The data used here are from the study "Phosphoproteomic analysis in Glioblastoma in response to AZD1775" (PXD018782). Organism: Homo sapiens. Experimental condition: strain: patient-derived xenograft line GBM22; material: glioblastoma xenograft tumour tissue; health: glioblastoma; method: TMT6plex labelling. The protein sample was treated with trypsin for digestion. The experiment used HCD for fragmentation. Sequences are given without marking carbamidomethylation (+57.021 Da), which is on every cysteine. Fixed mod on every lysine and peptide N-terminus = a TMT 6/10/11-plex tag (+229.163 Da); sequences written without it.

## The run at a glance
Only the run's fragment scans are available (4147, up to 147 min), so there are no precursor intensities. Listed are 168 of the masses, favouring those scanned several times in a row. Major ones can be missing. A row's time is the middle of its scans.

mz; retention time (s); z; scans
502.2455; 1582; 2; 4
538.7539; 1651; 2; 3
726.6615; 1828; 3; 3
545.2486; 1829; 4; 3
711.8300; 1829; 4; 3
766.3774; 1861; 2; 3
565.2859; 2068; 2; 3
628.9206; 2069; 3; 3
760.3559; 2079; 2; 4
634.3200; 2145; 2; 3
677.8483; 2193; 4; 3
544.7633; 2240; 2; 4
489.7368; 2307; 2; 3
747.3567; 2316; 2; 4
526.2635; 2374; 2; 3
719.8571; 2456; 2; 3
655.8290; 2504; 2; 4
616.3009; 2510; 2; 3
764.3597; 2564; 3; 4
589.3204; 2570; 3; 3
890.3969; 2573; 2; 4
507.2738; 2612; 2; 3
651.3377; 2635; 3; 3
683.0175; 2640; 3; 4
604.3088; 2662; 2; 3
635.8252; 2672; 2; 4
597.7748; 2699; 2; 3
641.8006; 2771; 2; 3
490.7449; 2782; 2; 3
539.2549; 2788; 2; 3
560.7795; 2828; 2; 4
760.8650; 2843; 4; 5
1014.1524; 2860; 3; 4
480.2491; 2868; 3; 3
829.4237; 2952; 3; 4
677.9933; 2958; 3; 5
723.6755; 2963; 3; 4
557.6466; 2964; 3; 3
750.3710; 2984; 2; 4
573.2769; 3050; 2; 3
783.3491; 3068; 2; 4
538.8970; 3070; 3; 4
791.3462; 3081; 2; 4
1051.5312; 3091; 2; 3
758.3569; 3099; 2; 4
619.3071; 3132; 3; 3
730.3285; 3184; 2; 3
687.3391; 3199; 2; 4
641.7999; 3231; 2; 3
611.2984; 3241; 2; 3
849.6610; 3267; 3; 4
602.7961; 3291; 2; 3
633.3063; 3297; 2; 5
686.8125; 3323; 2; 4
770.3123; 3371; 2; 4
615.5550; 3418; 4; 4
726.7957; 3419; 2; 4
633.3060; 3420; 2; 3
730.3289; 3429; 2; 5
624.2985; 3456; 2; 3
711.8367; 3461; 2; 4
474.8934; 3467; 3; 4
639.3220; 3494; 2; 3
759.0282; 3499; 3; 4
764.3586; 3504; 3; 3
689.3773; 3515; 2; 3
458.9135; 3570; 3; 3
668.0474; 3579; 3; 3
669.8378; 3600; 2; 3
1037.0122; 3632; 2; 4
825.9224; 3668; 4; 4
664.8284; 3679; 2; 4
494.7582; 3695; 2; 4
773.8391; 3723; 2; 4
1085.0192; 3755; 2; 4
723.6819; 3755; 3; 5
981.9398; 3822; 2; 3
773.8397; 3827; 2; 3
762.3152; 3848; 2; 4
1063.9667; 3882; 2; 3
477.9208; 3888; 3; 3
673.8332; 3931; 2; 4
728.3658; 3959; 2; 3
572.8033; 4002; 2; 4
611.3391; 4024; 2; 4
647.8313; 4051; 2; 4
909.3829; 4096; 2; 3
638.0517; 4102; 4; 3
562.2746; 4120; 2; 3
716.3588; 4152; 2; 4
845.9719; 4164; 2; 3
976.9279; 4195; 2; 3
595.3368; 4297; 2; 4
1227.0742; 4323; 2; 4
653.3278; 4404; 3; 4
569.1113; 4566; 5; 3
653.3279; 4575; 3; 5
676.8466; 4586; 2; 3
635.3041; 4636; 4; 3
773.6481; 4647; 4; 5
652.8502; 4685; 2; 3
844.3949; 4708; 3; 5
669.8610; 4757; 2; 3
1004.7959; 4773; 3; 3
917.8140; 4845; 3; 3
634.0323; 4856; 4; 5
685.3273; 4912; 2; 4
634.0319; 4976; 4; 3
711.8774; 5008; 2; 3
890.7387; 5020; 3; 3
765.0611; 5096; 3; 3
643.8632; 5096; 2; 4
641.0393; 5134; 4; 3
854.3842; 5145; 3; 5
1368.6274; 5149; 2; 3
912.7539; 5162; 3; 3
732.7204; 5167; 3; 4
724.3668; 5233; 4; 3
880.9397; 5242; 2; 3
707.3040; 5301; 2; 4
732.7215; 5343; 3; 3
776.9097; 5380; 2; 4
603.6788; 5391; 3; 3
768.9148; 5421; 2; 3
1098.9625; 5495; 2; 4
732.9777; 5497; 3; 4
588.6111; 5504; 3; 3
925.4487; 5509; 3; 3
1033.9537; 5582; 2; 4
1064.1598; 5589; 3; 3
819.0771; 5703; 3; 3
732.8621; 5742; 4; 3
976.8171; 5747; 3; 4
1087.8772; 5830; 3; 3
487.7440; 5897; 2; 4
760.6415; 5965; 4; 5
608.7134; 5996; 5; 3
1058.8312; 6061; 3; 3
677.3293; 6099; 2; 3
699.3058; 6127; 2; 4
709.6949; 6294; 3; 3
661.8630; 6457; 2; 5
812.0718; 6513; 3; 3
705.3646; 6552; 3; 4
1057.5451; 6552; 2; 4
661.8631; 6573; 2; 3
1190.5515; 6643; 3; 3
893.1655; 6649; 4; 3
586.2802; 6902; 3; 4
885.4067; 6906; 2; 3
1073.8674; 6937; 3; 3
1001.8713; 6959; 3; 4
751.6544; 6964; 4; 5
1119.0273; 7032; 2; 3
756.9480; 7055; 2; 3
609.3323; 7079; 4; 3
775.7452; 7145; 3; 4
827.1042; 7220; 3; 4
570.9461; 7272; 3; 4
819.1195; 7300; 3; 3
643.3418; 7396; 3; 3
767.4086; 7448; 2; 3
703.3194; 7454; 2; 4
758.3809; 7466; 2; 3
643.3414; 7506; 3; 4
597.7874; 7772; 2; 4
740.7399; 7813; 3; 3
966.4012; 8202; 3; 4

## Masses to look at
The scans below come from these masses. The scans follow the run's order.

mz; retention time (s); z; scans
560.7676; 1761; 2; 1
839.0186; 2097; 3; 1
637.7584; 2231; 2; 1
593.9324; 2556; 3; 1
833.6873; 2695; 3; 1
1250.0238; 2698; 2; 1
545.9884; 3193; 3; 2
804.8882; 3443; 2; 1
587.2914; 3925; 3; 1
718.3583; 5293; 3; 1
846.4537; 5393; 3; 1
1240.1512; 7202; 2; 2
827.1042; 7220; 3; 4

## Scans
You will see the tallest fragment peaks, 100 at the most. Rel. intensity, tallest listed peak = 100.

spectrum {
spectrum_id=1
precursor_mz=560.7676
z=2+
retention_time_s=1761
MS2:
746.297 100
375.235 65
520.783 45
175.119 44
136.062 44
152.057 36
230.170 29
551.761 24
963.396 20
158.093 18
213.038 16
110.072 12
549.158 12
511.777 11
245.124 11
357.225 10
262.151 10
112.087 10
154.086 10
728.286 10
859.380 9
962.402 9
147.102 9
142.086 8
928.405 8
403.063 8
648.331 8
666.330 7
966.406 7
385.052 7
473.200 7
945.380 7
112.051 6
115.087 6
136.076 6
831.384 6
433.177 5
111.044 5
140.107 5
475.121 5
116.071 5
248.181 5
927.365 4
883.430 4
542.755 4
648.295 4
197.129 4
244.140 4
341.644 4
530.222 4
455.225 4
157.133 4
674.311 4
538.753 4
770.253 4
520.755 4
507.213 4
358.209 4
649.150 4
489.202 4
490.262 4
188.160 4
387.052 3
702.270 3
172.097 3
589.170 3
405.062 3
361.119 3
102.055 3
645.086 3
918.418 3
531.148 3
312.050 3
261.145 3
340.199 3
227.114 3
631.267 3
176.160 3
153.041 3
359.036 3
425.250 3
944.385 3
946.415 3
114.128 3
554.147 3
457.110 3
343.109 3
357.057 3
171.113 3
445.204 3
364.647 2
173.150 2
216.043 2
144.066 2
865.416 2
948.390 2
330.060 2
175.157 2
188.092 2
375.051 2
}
Annotated peaks: 175.119 -> y1, 262.151 -> y2, 375.235 -> y3, 490.262 -> y4, 648.331 -> y6, 473.200 -> b1, 530.222 -> b2, 631.267 -> b3, 746.297 -> b4, 859.380 -> b5, 946.415 -> b6, 158.093 -> y1-NH3, 244.140 -> y2-H2O, 245.124 -> y2-NH3, 357.225 -> y3-H2O, 358.209 -> y3-NH3, 728.286 -> b4-H2O, 928.405 -> b6-H2O, 445.204 -> a1, 831.384 -> a5, 918.418 -> a6, 511.777 -> precursor-H3PO4^2, 551.761 -> precursor-H2O^2, 112.087 -> R-NH3 immonium, 136.076 -> Y immonium, 216.043 -> Y(ph) immonium, 230.170 -> tag ion
Possible identities:
#1 Y[Phospho]GTDLSR	confident, 99%

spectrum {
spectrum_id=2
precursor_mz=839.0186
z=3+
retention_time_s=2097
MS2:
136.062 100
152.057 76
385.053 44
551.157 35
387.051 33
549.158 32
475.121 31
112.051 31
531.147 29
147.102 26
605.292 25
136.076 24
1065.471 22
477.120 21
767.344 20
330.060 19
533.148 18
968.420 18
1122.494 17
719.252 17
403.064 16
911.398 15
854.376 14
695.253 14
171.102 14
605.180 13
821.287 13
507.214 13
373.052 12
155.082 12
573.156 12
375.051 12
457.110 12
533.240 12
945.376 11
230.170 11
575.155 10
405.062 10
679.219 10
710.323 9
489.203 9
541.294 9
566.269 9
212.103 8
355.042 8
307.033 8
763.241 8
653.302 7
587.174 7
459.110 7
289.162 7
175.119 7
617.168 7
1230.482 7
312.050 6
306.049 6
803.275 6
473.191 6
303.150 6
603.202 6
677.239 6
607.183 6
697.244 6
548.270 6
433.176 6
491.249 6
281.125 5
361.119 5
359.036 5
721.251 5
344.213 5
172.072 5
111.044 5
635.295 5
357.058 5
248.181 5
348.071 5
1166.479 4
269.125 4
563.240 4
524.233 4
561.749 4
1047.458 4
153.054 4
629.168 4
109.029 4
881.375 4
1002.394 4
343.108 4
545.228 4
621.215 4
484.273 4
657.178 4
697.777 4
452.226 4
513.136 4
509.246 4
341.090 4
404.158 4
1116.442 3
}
Annotated peaks: 175.119 -> y1, 289.162 -> y3, 452.226 -> y4, 509.246 -> y5, 566.269 -> y6, 653.302 -> y7, 710.323 -> y8, 767.344 -> y9, 854.376 -> y10, 911.398 -> y11, 968.420 -> y12, 1065.471 -> y13, 533.240 -> y13^2, 1122.494 -> y14, 561.749 -> y14^2, 344.213 -> b1, 491.249 -> b2, 548.270 -> b3, 605.292 -> b4, 945.376 -> b6, 1002.394 -> b7, 1116.442 -> b9, 1230.482 -> b10, 635.295 -> y7-H2O, 1047.458 -> y13-H2O, 524.233 -> y13-H2O^2, 484.273 -> b3-CH4SO, 541.294 -> b4-CH4SO, 881.375 -> b6-CH4SO, 1166.479 -> b10-CH4SO, 172.072 -> int GGG, 212.103 -> int GGP, 269.125 -> int GPGG, 136.076 -> Y immonium, 230.170 -> tag ion
Possible identities:
#1 NM[Oxidation]GGPY[Phospho]GGGNYGPGGSGGSGGYGGR	confident, 99%

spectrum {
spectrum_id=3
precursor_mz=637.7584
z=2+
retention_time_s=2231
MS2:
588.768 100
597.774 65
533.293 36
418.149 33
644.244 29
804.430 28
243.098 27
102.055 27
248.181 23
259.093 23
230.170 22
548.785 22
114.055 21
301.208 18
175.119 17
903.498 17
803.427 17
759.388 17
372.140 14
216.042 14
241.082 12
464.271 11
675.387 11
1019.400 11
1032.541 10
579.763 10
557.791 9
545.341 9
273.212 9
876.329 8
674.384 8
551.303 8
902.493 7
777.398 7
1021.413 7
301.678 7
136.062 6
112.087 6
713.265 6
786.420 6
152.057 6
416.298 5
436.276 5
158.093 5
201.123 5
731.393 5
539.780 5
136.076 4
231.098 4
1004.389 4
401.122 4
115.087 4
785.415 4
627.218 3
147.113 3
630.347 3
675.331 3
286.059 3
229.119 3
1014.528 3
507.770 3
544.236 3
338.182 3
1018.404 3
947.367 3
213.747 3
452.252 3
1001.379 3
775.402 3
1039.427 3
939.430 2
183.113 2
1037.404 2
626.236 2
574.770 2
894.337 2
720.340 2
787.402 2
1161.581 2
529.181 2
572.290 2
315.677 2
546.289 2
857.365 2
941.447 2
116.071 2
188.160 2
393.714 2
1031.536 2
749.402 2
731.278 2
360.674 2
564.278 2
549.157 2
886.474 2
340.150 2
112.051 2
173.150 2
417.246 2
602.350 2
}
Annotated peaks: 175.119 -> y1, 418.149 -> y2, 644.244 -> y4, 301.208 -> b1, 464.271 -> b2, 857.365 -> b5, 158.093 -> y1-NH3, 401.122 -> y2-NH3, 529.181 -> y3-H2O, 626.236 -> y4-H2O, 627.218 -> y4-NH3, 713.265 -> y5-H3PO4, 876.329 -> y6-H3PO4, 533.293 -> b3-H3PO4, 630.347 -> b4-H3PO4, 759.388 -> b5-H3PO4, 273.212 -> a1, 436.276 -> a2, 588.768 -> precursor-H3PO4^2, 102.055 -> E immonium, 112.087 -> R-NH3 immonium, 136.076 -> Y immonium, 216.042 -> Y(ph) immonium, 230.170 -> tag ion
Possible identities:
#1 AYS[Phospho]PEY[Phospho]R	confident, 99%

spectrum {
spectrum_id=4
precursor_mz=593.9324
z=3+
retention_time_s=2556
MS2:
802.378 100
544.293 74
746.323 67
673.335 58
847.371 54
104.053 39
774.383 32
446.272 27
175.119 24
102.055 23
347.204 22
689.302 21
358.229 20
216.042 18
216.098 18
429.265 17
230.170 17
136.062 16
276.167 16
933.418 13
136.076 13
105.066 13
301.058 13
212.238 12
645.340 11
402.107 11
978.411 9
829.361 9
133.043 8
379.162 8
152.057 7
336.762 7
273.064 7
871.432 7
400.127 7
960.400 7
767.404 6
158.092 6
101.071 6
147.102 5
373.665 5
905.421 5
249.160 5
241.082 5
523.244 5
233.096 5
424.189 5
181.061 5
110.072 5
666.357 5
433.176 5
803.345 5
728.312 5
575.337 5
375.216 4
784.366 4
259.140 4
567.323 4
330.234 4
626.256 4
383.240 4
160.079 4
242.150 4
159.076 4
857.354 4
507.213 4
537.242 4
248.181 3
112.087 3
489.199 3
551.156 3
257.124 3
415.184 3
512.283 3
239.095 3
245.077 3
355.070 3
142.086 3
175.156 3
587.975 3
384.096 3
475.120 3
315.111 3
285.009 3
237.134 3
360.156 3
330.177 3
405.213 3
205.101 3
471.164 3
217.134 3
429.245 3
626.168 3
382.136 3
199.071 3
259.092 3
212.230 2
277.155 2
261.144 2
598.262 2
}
Annotated peaks: 175.119 -> y1, 276.167 -> y2, 347.204 -> y3, 446.272 -> y4, 689.302 -> y5, 746.323 -> y6, 373.665 -> y6^2, 847.371 -> y7, 424.189 -> y7^2, 978.411 -> y8, 358.229 -> b1, 429.265 -> b2, 544.293 -> b3, 673.335 -> b4, 802.378 -> b5, 933.418 -> b6, 158.092 -> y1-NH3, 259.140 -> y2-NH3, 330.177 -> y3-NH3, 429.245 -> y4-NH3, 728.312 -> y6-H2O, 829.361 -> y7-H2O, 415.184 -> y7-H2O^2, 960.400 -> y8-H2O, 784.366 -> b5-H2O, 330.234 -> a1, 645.340 -> a4, 774.383 -> a5, 905.421 -> a6, 159.076 -> int TG, 205.101 -> int MT-CO, 233.096 -> int MT, 241.082 -> int EE-H2O, 245.077 -> int DE, 259.092 -> int EE, 273.064 -> int GY[Phospho]-CO, 301.058 -> int GY[Phospho], 384.096 -> int TGY[Phospho]-H2O, 400.127 -> int GY[Phospho]V, 402.107 -> int TGY[Phospho], 471.164 -> int GY[Phospho]VA, 101.071 -> Q immonium, 102.055 -> E immonium, 104.053 -> M immonium, 112.087 -> R-NH3 immonium, 136.076 -> Y immonium, 216.042 -> Y(ph) immonium, 230.170 -> tag ion
Possible identities:
#1 QADEEMTGY[Phospho]VATR	confident, 99%

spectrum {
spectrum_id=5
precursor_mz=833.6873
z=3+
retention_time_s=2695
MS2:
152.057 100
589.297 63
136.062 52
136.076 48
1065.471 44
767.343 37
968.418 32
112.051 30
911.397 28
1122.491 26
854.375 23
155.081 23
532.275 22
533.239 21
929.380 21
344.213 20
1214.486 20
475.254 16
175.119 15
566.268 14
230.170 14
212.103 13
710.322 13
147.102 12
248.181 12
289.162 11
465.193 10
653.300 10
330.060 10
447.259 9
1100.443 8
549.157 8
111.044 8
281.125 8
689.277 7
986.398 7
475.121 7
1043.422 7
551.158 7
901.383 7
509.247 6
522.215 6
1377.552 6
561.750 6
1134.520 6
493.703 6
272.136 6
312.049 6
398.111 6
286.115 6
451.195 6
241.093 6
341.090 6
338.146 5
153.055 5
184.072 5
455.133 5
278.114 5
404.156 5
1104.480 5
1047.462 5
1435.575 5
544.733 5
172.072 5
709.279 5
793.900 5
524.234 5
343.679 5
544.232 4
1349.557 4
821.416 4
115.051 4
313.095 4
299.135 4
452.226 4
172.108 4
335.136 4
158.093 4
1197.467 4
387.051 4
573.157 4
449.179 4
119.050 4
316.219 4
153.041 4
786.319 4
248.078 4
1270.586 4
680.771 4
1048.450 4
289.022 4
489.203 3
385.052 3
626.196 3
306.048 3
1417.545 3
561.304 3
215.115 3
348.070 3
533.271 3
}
Relative to scan 2, the neutral mass is about 15.99 Da lighter. The peaks in common include that scan's y9, y10, y11, y12, y13, y13^2, y14 and y14^2. Shifted by that mass: scan 2's b2 to 475.254, b3 to 532.275, b4 to 589.297, b6 to 929.380, b7 to 986.398.
Annotated peaks: 175.119 -> y1, 289.162 -> y3, 452.226 -> y4, 509.247 -> y5, 566.268 -> y6, 653.300 -> y7, 710.322 -> y8, 767.343 -> y9, 854.375 -> y10, 911.397 -> y11, 968.418 -> y12, 1065.471 -> y13, 533.239 -> y13^2, 1122.491 -> y14, 561.750 -> y14^2, 344.213 -> b1, 475.254 -> b2, 532.275 -> b3, 589.297 -> b4, 929.380 -> b6, 986.398 -> b7, 1043.422 -> b8, 1100.443 -> b9, 1214.486 -> b10, 1377.552 -> b11, 158.093 -> y1-NH3, 215.115 -> y2-NH3, 272.136 -> y3-NH3, 1047.462 -> y13-H2O, 1048.450 -> y13-NH3, 524.234 -> y13-H2O^2, 1104.480 -> y14-H2O, 1197.467 -> b10-NH3, 1417.545 -> b12-NH3, 316.219 -> a1, 447.259 -> a2, 561.304 -> a4, 901.383 -> a6, 1349.557 -> a11, 115.051 -> int GG, 155.081 -> int GP, 172.072 -> int GN, 212.103 -> int GGP, 278.114 -> int NY, 286.115 -> int GGGN, 299.135 -> int PGGS, 313.095 -> int PY[Phospho]-CO, 335.136 -> int GNY, 341.090 -> int PY[Phospho], 398.111 -> int GPY[Phospho], 455.133 -> int GGPY[Phospho], 626.196 -> int PY[Phospho]GGGN, 136.076 -> Y immonium, 230.170 -> tag ion
Possible identities:
#1 NMGGPY[Phospho]GGGNYGPGGSGGSGGYGGR	confident, 99%

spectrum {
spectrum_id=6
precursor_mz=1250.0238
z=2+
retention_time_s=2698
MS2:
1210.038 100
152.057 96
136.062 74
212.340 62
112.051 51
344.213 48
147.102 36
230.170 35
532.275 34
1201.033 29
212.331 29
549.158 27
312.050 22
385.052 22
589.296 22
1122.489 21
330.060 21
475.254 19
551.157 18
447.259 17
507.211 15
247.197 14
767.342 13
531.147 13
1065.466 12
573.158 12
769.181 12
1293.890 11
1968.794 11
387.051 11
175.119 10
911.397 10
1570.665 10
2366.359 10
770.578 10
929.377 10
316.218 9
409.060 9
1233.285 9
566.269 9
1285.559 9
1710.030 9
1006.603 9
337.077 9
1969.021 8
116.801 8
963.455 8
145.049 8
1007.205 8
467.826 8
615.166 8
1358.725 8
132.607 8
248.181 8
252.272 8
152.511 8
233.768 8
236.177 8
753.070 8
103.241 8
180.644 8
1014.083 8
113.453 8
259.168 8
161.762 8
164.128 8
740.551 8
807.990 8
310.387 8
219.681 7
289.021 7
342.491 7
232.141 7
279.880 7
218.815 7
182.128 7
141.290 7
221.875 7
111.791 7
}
Same neutral mass as scan 5, at another charge and at about the same time. Shared peaks include that scan's b4, b6, y1, y6, y9, y11, y13 and y14.
Annotated peaks: 175.119 -> y1, 232.141 -> y2, 566.269 -> y6, 767.342 -> y9, 911.397 -> y11, 1065.466 -> y13, 1122.489 -> y14, 1285.559 -> y15, 1570.665 -> y19, 344.213 -> b1, 475.254 -> b2, 532.275 -> b3, 589.296 -> b4, 929.377 -> b6, 316.218 -> a1, 447.259 -> a2, 1201.033 -> precursor-H3PO4^2, 230.170 -> tag ion
Possible identities:
#1 NMGGPY[Phospho]GGGNYGPGGSGGSGGYGGR	confident, 98%

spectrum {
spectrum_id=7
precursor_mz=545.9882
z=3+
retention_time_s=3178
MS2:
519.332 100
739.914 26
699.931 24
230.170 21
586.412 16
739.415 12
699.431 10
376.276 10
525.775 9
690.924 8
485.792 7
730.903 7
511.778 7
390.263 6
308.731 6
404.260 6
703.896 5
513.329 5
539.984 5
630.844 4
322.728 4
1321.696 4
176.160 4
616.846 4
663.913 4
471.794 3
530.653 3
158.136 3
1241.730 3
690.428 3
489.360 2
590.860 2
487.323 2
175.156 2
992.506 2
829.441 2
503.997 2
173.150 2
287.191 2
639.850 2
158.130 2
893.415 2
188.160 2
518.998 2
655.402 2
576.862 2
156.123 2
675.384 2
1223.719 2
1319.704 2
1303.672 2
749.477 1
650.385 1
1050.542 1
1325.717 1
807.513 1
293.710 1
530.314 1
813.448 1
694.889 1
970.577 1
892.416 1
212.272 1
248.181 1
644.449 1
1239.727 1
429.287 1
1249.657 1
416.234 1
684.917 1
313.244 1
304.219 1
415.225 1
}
Annotated peaks: 376.276 -> y1, 489.360 -> y2, 586.412 -> y3, 293.710 -> y3^2, 829.441 -> y4, 415.225 -> y4^2, 992.506 -> y5, 675.384 -> y6^2, 287.191 -> b1, 644.449 -> b2, 322.728 -> b2^2, 807.513 -> b3, 404.260 -> b3^2, 1050.542 -> b4, 525.775 -> b4^2, 630.844 -> b6^2, 513.329 -> precursor-H3PO4^3, 539.984 -> precursor-H2O^3, 230.170 -> tag ion
Possible identities:
#1 GKYY[Phospho]PLK	confident, 99%

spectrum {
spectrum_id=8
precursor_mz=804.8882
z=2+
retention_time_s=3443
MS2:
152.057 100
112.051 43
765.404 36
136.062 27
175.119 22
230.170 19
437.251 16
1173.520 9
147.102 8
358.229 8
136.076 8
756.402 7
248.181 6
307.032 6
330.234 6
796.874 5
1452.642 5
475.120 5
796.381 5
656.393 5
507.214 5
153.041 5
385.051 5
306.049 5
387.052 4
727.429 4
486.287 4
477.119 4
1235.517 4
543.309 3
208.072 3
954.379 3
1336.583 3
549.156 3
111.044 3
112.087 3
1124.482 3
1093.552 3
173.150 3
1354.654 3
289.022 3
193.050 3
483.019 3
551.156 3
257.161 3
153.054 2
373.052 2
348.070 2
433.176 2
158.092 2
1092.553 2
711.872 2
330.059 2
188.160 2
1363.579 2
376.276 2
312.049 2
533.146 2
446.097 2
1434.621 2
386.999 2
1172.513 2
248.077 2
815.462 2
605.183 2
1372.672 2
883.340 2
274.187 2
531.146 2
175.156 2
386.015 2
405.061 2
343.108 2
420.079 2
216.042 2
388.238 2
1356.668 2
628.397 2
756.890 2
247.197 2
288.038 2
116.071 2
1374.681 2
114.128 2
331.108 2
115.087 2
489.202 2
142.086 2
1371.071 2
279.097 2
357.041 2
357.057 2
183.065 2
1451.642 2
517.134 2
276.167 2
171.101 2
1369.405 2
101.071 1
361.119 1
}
Annotated peaks: 175.119 -> y1, 274.187 -> y2, 437.251 -> y3, 358.229 -> b1, 486.287 -> b2, 543.309 -> b3, 656.393 -> b4, 727.429 -> b5, 1172.513 -> b8, 158.092 -> y1-NH3, 257.161 -> y2-NH3, 330.234 -> a1, 628.397 -> a4, 101.071 -> Q immonium, 112.087 -> R-NH3 immonium, 136.076 -> Y immonium, 216.042 -> Y(ph) immonium, 230.170 -> tag ion
Possible identities:
#1 QQGLASY[Phospho]DYVR	probable, 95%

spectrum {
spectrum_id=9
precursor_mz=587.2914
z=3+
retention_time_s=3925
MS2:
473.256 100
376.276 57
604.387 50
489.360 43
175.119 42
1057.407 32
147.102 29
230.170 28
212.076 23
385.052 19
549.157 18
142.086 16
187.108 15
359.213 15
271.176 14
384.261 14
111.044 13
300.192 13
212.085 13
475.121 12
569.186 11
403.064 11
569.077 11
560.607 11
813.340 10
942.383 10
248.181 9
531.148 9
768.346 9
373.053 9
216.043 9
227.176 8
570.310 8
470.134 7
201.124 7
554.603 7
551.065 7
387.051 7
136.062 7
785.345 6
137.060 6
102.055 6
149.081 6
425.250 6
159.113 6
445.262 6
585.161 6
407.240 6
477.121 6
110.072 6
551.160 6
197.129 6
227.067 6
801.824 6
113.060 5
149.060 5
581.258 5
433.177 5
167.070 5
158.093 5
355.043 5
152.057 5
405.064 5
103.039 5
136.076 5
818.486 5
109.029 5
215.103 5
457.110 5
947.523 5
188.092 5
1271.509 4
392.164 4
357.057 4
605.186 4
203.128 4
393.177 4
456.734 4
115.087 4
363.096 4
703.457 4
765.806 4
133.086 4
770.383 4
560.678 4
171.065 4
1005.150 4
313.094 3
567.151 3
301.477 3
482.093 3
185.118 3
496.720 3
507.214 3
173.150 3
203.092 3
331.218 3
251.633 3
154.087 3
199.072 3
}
Annotated peaks: 376.276 -> y1, 489.360 -> y2, 604.387 -> y3, 703.457 -> y4, 818.486 -> y5, 947.523 -> y6, 359.213 -> b1, 473.256 -> b2, 570.310 -> b3, 813.340 -> b4, 942.383 -> b5, 1057.407 -> b6, 1271.509 -> b8, 331.218 -> a1, 445.262 -> a2, 785.345 -> a4, 470.134 -> int PY[Phospho]E, 585.161 -> int PY[Phospho]ED, 102.055 -> E immonium, 136.076 -> Y immonium, 216.043 -> Y(ph) immonium, 230.170 -> tag ion
Possible identities:
#1 ENPY[Phospho]EDVDLK	confident, 99%

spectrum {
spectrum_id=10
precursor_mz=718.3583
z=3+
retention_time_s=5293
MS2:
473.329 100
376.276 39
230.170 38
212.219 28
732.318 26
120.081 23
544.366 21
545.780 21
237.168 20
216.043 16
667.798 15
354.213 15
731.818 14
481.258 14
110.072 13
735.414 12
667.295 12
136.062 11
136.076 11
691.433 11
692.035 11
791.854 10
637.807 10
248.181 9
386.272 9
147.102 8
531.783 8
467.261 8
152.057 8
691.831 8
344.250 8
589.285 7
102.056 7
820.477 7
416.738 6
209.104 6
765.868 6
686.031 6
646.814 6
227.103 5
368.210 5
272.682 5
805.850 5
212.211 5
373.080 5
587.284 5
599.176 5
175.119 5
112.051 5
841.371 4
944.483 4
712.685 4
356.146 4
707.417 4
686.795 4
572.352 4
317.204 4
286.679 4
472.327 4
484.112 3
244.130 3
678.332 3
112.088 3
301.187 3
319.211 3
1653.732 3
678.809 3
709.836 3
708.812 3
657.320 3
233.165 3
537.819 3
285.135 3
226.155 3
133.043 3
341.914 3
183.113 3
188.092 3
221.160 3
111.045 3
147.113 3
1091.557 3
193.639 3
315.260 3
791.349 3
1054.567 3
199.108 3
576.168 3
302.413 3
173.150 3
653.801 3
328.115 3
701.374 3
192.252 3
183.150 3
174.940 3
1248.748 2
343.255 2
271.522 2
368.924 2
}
Annotated peaks: 376.276 -> y1, 473.329 -> y2, 237.168 -> y2^2, 544.366 -> y3, 691.433 -> y4, 820.477 -> y5, 386.272 -> b1, 193.639 -> b1^2, 572.352 -> b2, 286.679 -> b2^2, 735.414 -> b3, 368.210 -> b3^2, 416.738 -> b4^2, 481.258 -> b5^2, 545.780 -> b6^2, 667.295 -> b7^2, 731.818 -> b8^2, 944.483 -> b5-NH3, 707.417 -> a3, 712.685 -> precursor-NH3^3, 199.108 -> int PE-CO, 227.103 -> int PE, 356.146 -> int PEE, 373.080 -> int EY[Phospho], 599.176 -> int PEEY[Phospho], 102.056 -> E immonium, 112.088 -> R-NH3 immonium, 120.081 -> F immonium, 136.076 -> Y immonium, 216.043 -> Y(ph) immonium, 230.170 -> tag ion, 667.798 -> b7^2+i
Possible identities:
#1 RWYPEEY[Phospho]EFAPK	confident, 99%

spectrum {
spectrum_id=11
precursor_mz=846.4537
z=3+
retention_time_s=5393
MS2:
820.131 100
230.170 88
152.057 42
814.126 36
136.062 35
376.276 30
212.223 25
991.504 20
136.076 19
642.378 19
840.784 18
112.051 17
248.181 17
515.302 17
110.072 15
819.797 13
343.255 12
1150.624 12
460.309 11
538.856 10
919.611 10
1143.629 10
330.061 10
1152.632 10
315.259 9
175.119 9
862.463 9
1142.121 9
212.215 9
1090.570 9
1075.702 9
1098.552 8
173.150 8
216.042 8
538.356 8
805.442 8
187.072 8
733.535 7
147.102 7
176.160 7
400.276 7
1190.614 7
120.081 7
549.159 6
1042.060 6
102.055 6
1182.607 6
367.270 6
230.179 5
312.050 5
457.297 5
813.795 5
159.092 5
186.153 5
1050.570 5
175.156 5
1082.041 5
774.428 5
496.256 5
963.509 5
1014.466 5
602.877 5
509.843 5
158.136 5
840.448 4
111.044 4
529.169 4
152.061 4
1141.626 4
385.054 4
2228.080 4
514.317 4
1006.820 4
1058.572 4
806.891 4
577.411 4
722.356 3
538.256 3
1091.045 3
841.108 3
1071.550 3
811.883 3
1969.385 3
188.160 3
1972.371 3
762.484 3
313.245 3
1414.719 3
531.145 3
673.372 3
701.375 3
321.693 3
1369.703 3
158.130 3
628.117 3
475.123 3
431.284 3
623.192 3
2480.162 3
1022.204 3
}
Annotated peaks: 376.276 -> y1, 733.535 -> y2, 367.270 -> y2^2, 919.611 -> y3, 460.309 -> y3^2, 509.843 -> y4^2, 1075.702 -> y5, 538.356 -> y5^2, 602.877 -> y6^2, 343.255 -> b1, 400.276 -> b2, 457.297 -> b3, 514.317 -> b4, 642.378 -> b5, 805.442 -> b6, 862.463 -> b7, 991.504 -> b8, 1090.570 -> b9, 315.259 -> a1, 963.509 -> a8, 813.795 -> precursor-H3PO4^3, 840.448 -> precursor-H2O^3, 840.784 -> precursor-NH3^3, 529.169 -> int GEVY[Phospho], 102.055 -> E immonium, 136.076 -> Y immonium, 159.092 -> W immonium, 216.042 -> Y(ph) immonium, 230.170 -> tag ion, 538.856 -> y5^2+i
Possible identities:
#1 LGGGQYGEVY[Phospho]EGVWKK	confident, 99%

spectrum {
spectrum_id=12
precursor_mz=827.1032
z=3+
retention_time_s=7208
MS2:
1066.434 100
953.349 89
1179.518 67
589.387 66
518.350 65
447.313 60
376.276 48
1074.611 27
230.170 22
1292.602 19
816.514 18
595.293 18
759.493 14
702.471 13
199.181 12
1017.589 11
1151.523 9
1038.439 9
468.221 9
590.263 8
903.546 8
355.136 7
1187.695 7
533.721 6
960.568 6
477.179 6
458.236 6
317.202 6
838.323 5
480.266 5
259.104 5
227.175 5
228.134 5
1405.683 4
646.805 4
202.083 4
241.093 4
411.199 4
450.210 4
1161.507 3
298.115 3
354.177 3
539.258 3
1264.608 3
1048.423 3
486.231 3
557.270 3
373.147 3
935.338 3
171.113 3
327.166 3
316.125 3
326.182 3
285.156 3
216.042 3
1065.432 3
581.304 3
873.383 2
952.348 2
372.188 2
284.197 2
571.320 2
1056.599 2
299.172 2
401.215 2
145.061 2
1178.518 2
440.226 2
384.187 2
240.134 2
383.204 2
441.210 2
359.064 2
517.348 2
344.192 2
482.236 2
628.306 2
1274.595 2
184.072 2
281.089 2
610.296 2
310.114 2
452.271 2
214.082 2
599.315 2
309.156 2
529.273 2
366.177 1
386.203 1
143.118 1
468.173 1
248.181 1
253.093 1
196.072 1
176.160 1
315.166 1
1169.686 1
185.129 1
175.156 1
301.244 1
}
Annotated peaks: 376.276 -> y1, 447.313 -> y2, 518.350 -> y3, 589.387 -> y4, 702.471 -> y5, 759.493 -> y6, 816.514 -> y7, 903.546 -> y8, 960.568 -> y9, 1017.589 -> y10, 1074.611 -> y11, 1187.695 -> y12, 317.202 -> b1, 480.266 -> b2, 595.293 -> b3, 838.323 -> b4, 953.349 -> b5, 1066.434 -> b6, 1179.518 -> b7, 1292.602 -> b8, 1405.683 -> b9, 1056.599 -> y11-H2O, 1169.686 -> y12-H2O, 935.338 -> b5-H2O, 1048.423 -> b6-H2O, 1161.507 -> b7-H2O, 1274.595 -> b8-H2O, 1038.439 -> a6, 1151.523 -> a7, 1264.608 -> a8, 143.118 -> int IG-CO, 145.061 -> int GS, 171.113 -> int IG, 184.072 -> int GGS-H2O, 185.129 -> int LA, 199.181 -> int LI-CO, 202.083 -> int GGS, 227.175 -> int LI, 228.134 -> int IGG, 259.104 -> int GGGS, 284.197 -> int IIG, 285.156 -> int IGGG, 299.172 -> int GGLA, 315.166 -> int SGGL, 359.064 -> int DY[Phospho], 216.042 -> Y(ph) immonium, 230.170 -> tag ion
Possible identities:
#1 SYDY[Phospho]DLIIIGGGSGGLAAAK	confident, 99%

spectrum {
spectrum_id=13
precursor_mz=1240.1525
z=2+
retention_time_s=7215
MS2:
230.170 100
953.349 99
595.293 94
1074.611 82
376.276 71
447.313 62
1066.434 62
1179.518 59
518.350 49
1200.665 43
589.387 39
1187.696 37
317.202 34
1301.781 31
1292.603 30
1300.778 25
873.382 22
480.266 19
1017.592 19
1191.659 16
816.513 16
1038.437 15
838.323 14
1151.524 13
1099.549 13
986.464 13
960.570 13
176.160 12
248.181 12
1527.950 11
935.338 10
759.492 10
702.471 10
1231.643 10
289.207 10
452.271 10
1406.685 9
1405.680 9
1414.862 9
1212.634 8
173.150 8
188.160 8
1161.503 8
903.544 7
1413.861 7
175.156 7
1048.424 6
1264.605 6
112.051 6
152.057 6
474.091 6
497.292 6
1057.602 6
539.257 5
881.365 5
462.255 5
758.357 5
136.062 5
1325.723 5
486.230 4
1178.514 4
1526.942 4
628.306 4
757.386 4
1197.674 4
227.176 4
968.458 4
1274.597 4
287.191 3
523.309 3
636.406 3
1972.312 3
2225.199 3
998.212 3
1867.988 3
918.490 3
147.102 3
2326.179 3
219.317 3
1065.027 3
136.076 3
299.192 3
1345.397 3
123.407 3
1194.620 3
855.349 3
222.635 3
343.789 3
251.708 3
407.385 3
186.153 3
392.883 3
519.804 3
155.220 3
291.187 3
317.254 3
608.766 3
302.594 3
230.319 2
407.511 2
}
Same neutral mass as scan 12, in a different charge state and at about the same time. Recurring here: that scan's y5, y6, y7, y8, y9, y10, y11 and y12.
Annotated peaks: 376.276 -> y1, 447.313 -> y2, 518.350 -> y3, 589.387 -> y4, 702.471 -> y5, 759.492 -> y6, 816.513 -> y7, 903.544 -> y8, 960.570 -> y9, 1017.592 -> y10, 1074.611 -> y11, 1187.696 -> y12, 1300.778 -> y13, 1413.861 -> y14, 1526.942 -> y15, 317.202 -> b1, 480.266 -> b2, 595.293 -> b3, 838.323 -> b4, 953.349 -> b5, 1066.434 -> b6, 1179.518 -> b7, 1292.603 -> b8, 1405.680 -> b9, 1867.988 -> y17-NH3, 462.255 -> b2-H2O, 935.338 -> b5-H2O, 1048.424 -> b6-H2O, 1161.503 -> b7-H2O, 1274.597 -> b8-H2O, 289.207 -> a1, 452.271 -> a2, 1038.437 -> a6, 1151.524 -> a7, 1264.605 -> a8, 1231.643 -> precursor-NH3^2, 227.176 -> int LI, 474.091 -> int DY[Phospho]D, 136.076 -> Y immonium, 230.170 -> tag ion, 1301.781 -> y13+i, 1406.685 -> b9+i, 1414.862 -> y14+i
Possible identities:
#1 SYDY[Phospho]DLIIIGGGSGGLAAAK	confident, 99%

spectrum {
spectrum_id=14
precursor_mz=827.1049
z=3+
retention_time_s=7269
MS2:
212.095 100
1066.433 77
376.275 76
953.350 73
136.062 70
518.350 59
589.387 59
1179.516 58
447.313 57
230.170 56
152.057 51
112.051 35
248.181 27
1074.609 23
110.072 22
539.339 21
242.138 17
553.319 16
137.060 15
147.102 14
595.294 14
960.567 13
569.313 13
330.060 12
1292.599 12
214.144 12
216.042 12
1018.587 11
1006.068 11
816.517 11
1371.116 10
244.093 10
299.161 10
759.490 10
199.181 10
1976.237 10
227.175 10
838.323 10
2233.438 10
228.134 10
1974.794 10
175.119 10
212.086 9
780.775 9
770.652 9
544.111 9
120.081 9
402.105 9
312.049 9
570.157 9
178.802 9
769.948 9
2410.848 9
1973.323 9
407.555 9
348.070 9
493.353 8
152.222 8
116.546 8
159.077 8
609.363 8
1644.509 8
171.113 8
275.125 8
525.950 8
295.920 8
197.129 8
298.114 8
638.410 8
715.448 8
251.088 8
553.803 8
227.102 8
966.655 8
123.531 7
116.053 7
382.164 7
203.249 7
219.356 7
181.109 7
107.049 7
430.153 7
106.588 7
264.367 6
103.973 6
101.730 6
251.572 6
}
The same neutral mass as scan 13, at another charge. Recurring here: that scan's y1, y2, y3, y4, y6, y7, y9 and y11.
Annotated peaks: 376.275 -> y1, 447.313 -> y2, 518.350 -> y3, 589.387 -> y4, 759.490 -> y6, 816.517 -> y7, 960.567 -> y9, 1074.609 -> y11, 595.294 -> b3, 838.323 -> b4, 953.350 -> b5, 1066.433 -> b6, 1179.516 -> b7, 1292.599 -> b8, 228.134 -> int IGG, 216.042 -> Y(ph) immonium, 230.170 -> tag ion
Possible identities:
#1 SYDY[Phospho]DLIIIGGGSGGLAAAK	probable, 95%

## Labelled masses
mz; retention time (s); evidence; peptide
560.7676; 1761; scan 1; Y[Phospho]GTDLSR
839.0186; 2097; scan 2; NM[Oxidation]GGPY[Phospho]GGGNYGPGGSGGSGGYGGR
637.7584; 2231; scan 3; AYS[Phospho]PEY[Phospho]R
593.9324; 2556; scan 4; QADEEMTGY[Phospho]VATR
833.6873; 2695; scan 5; NMGGPY[Phospho]GGGNYGPGGSGGSGGYGGR
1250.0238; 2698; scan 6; NMGGPY[Phospho]GGGNYGPGGSGGSGGYGGR
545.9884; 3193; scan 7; GKYY[Phospho]PLK
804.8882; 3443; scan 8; QQGLASY[Phospho]DYVR
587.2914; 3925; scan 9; ENPY[Phospho]EDVDLK
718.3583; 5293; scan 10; RWYPEEY[Phospho]EFAPK
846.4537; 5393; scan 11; LGGGQYGEVY[Phospho]EGVWKK
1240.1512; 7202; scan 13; SYDY[Phospho]DLIIIGGGSGGLAAAK
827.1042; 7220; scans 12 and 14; SYDY[Phospho]DLIIIGGGSGGLAAAK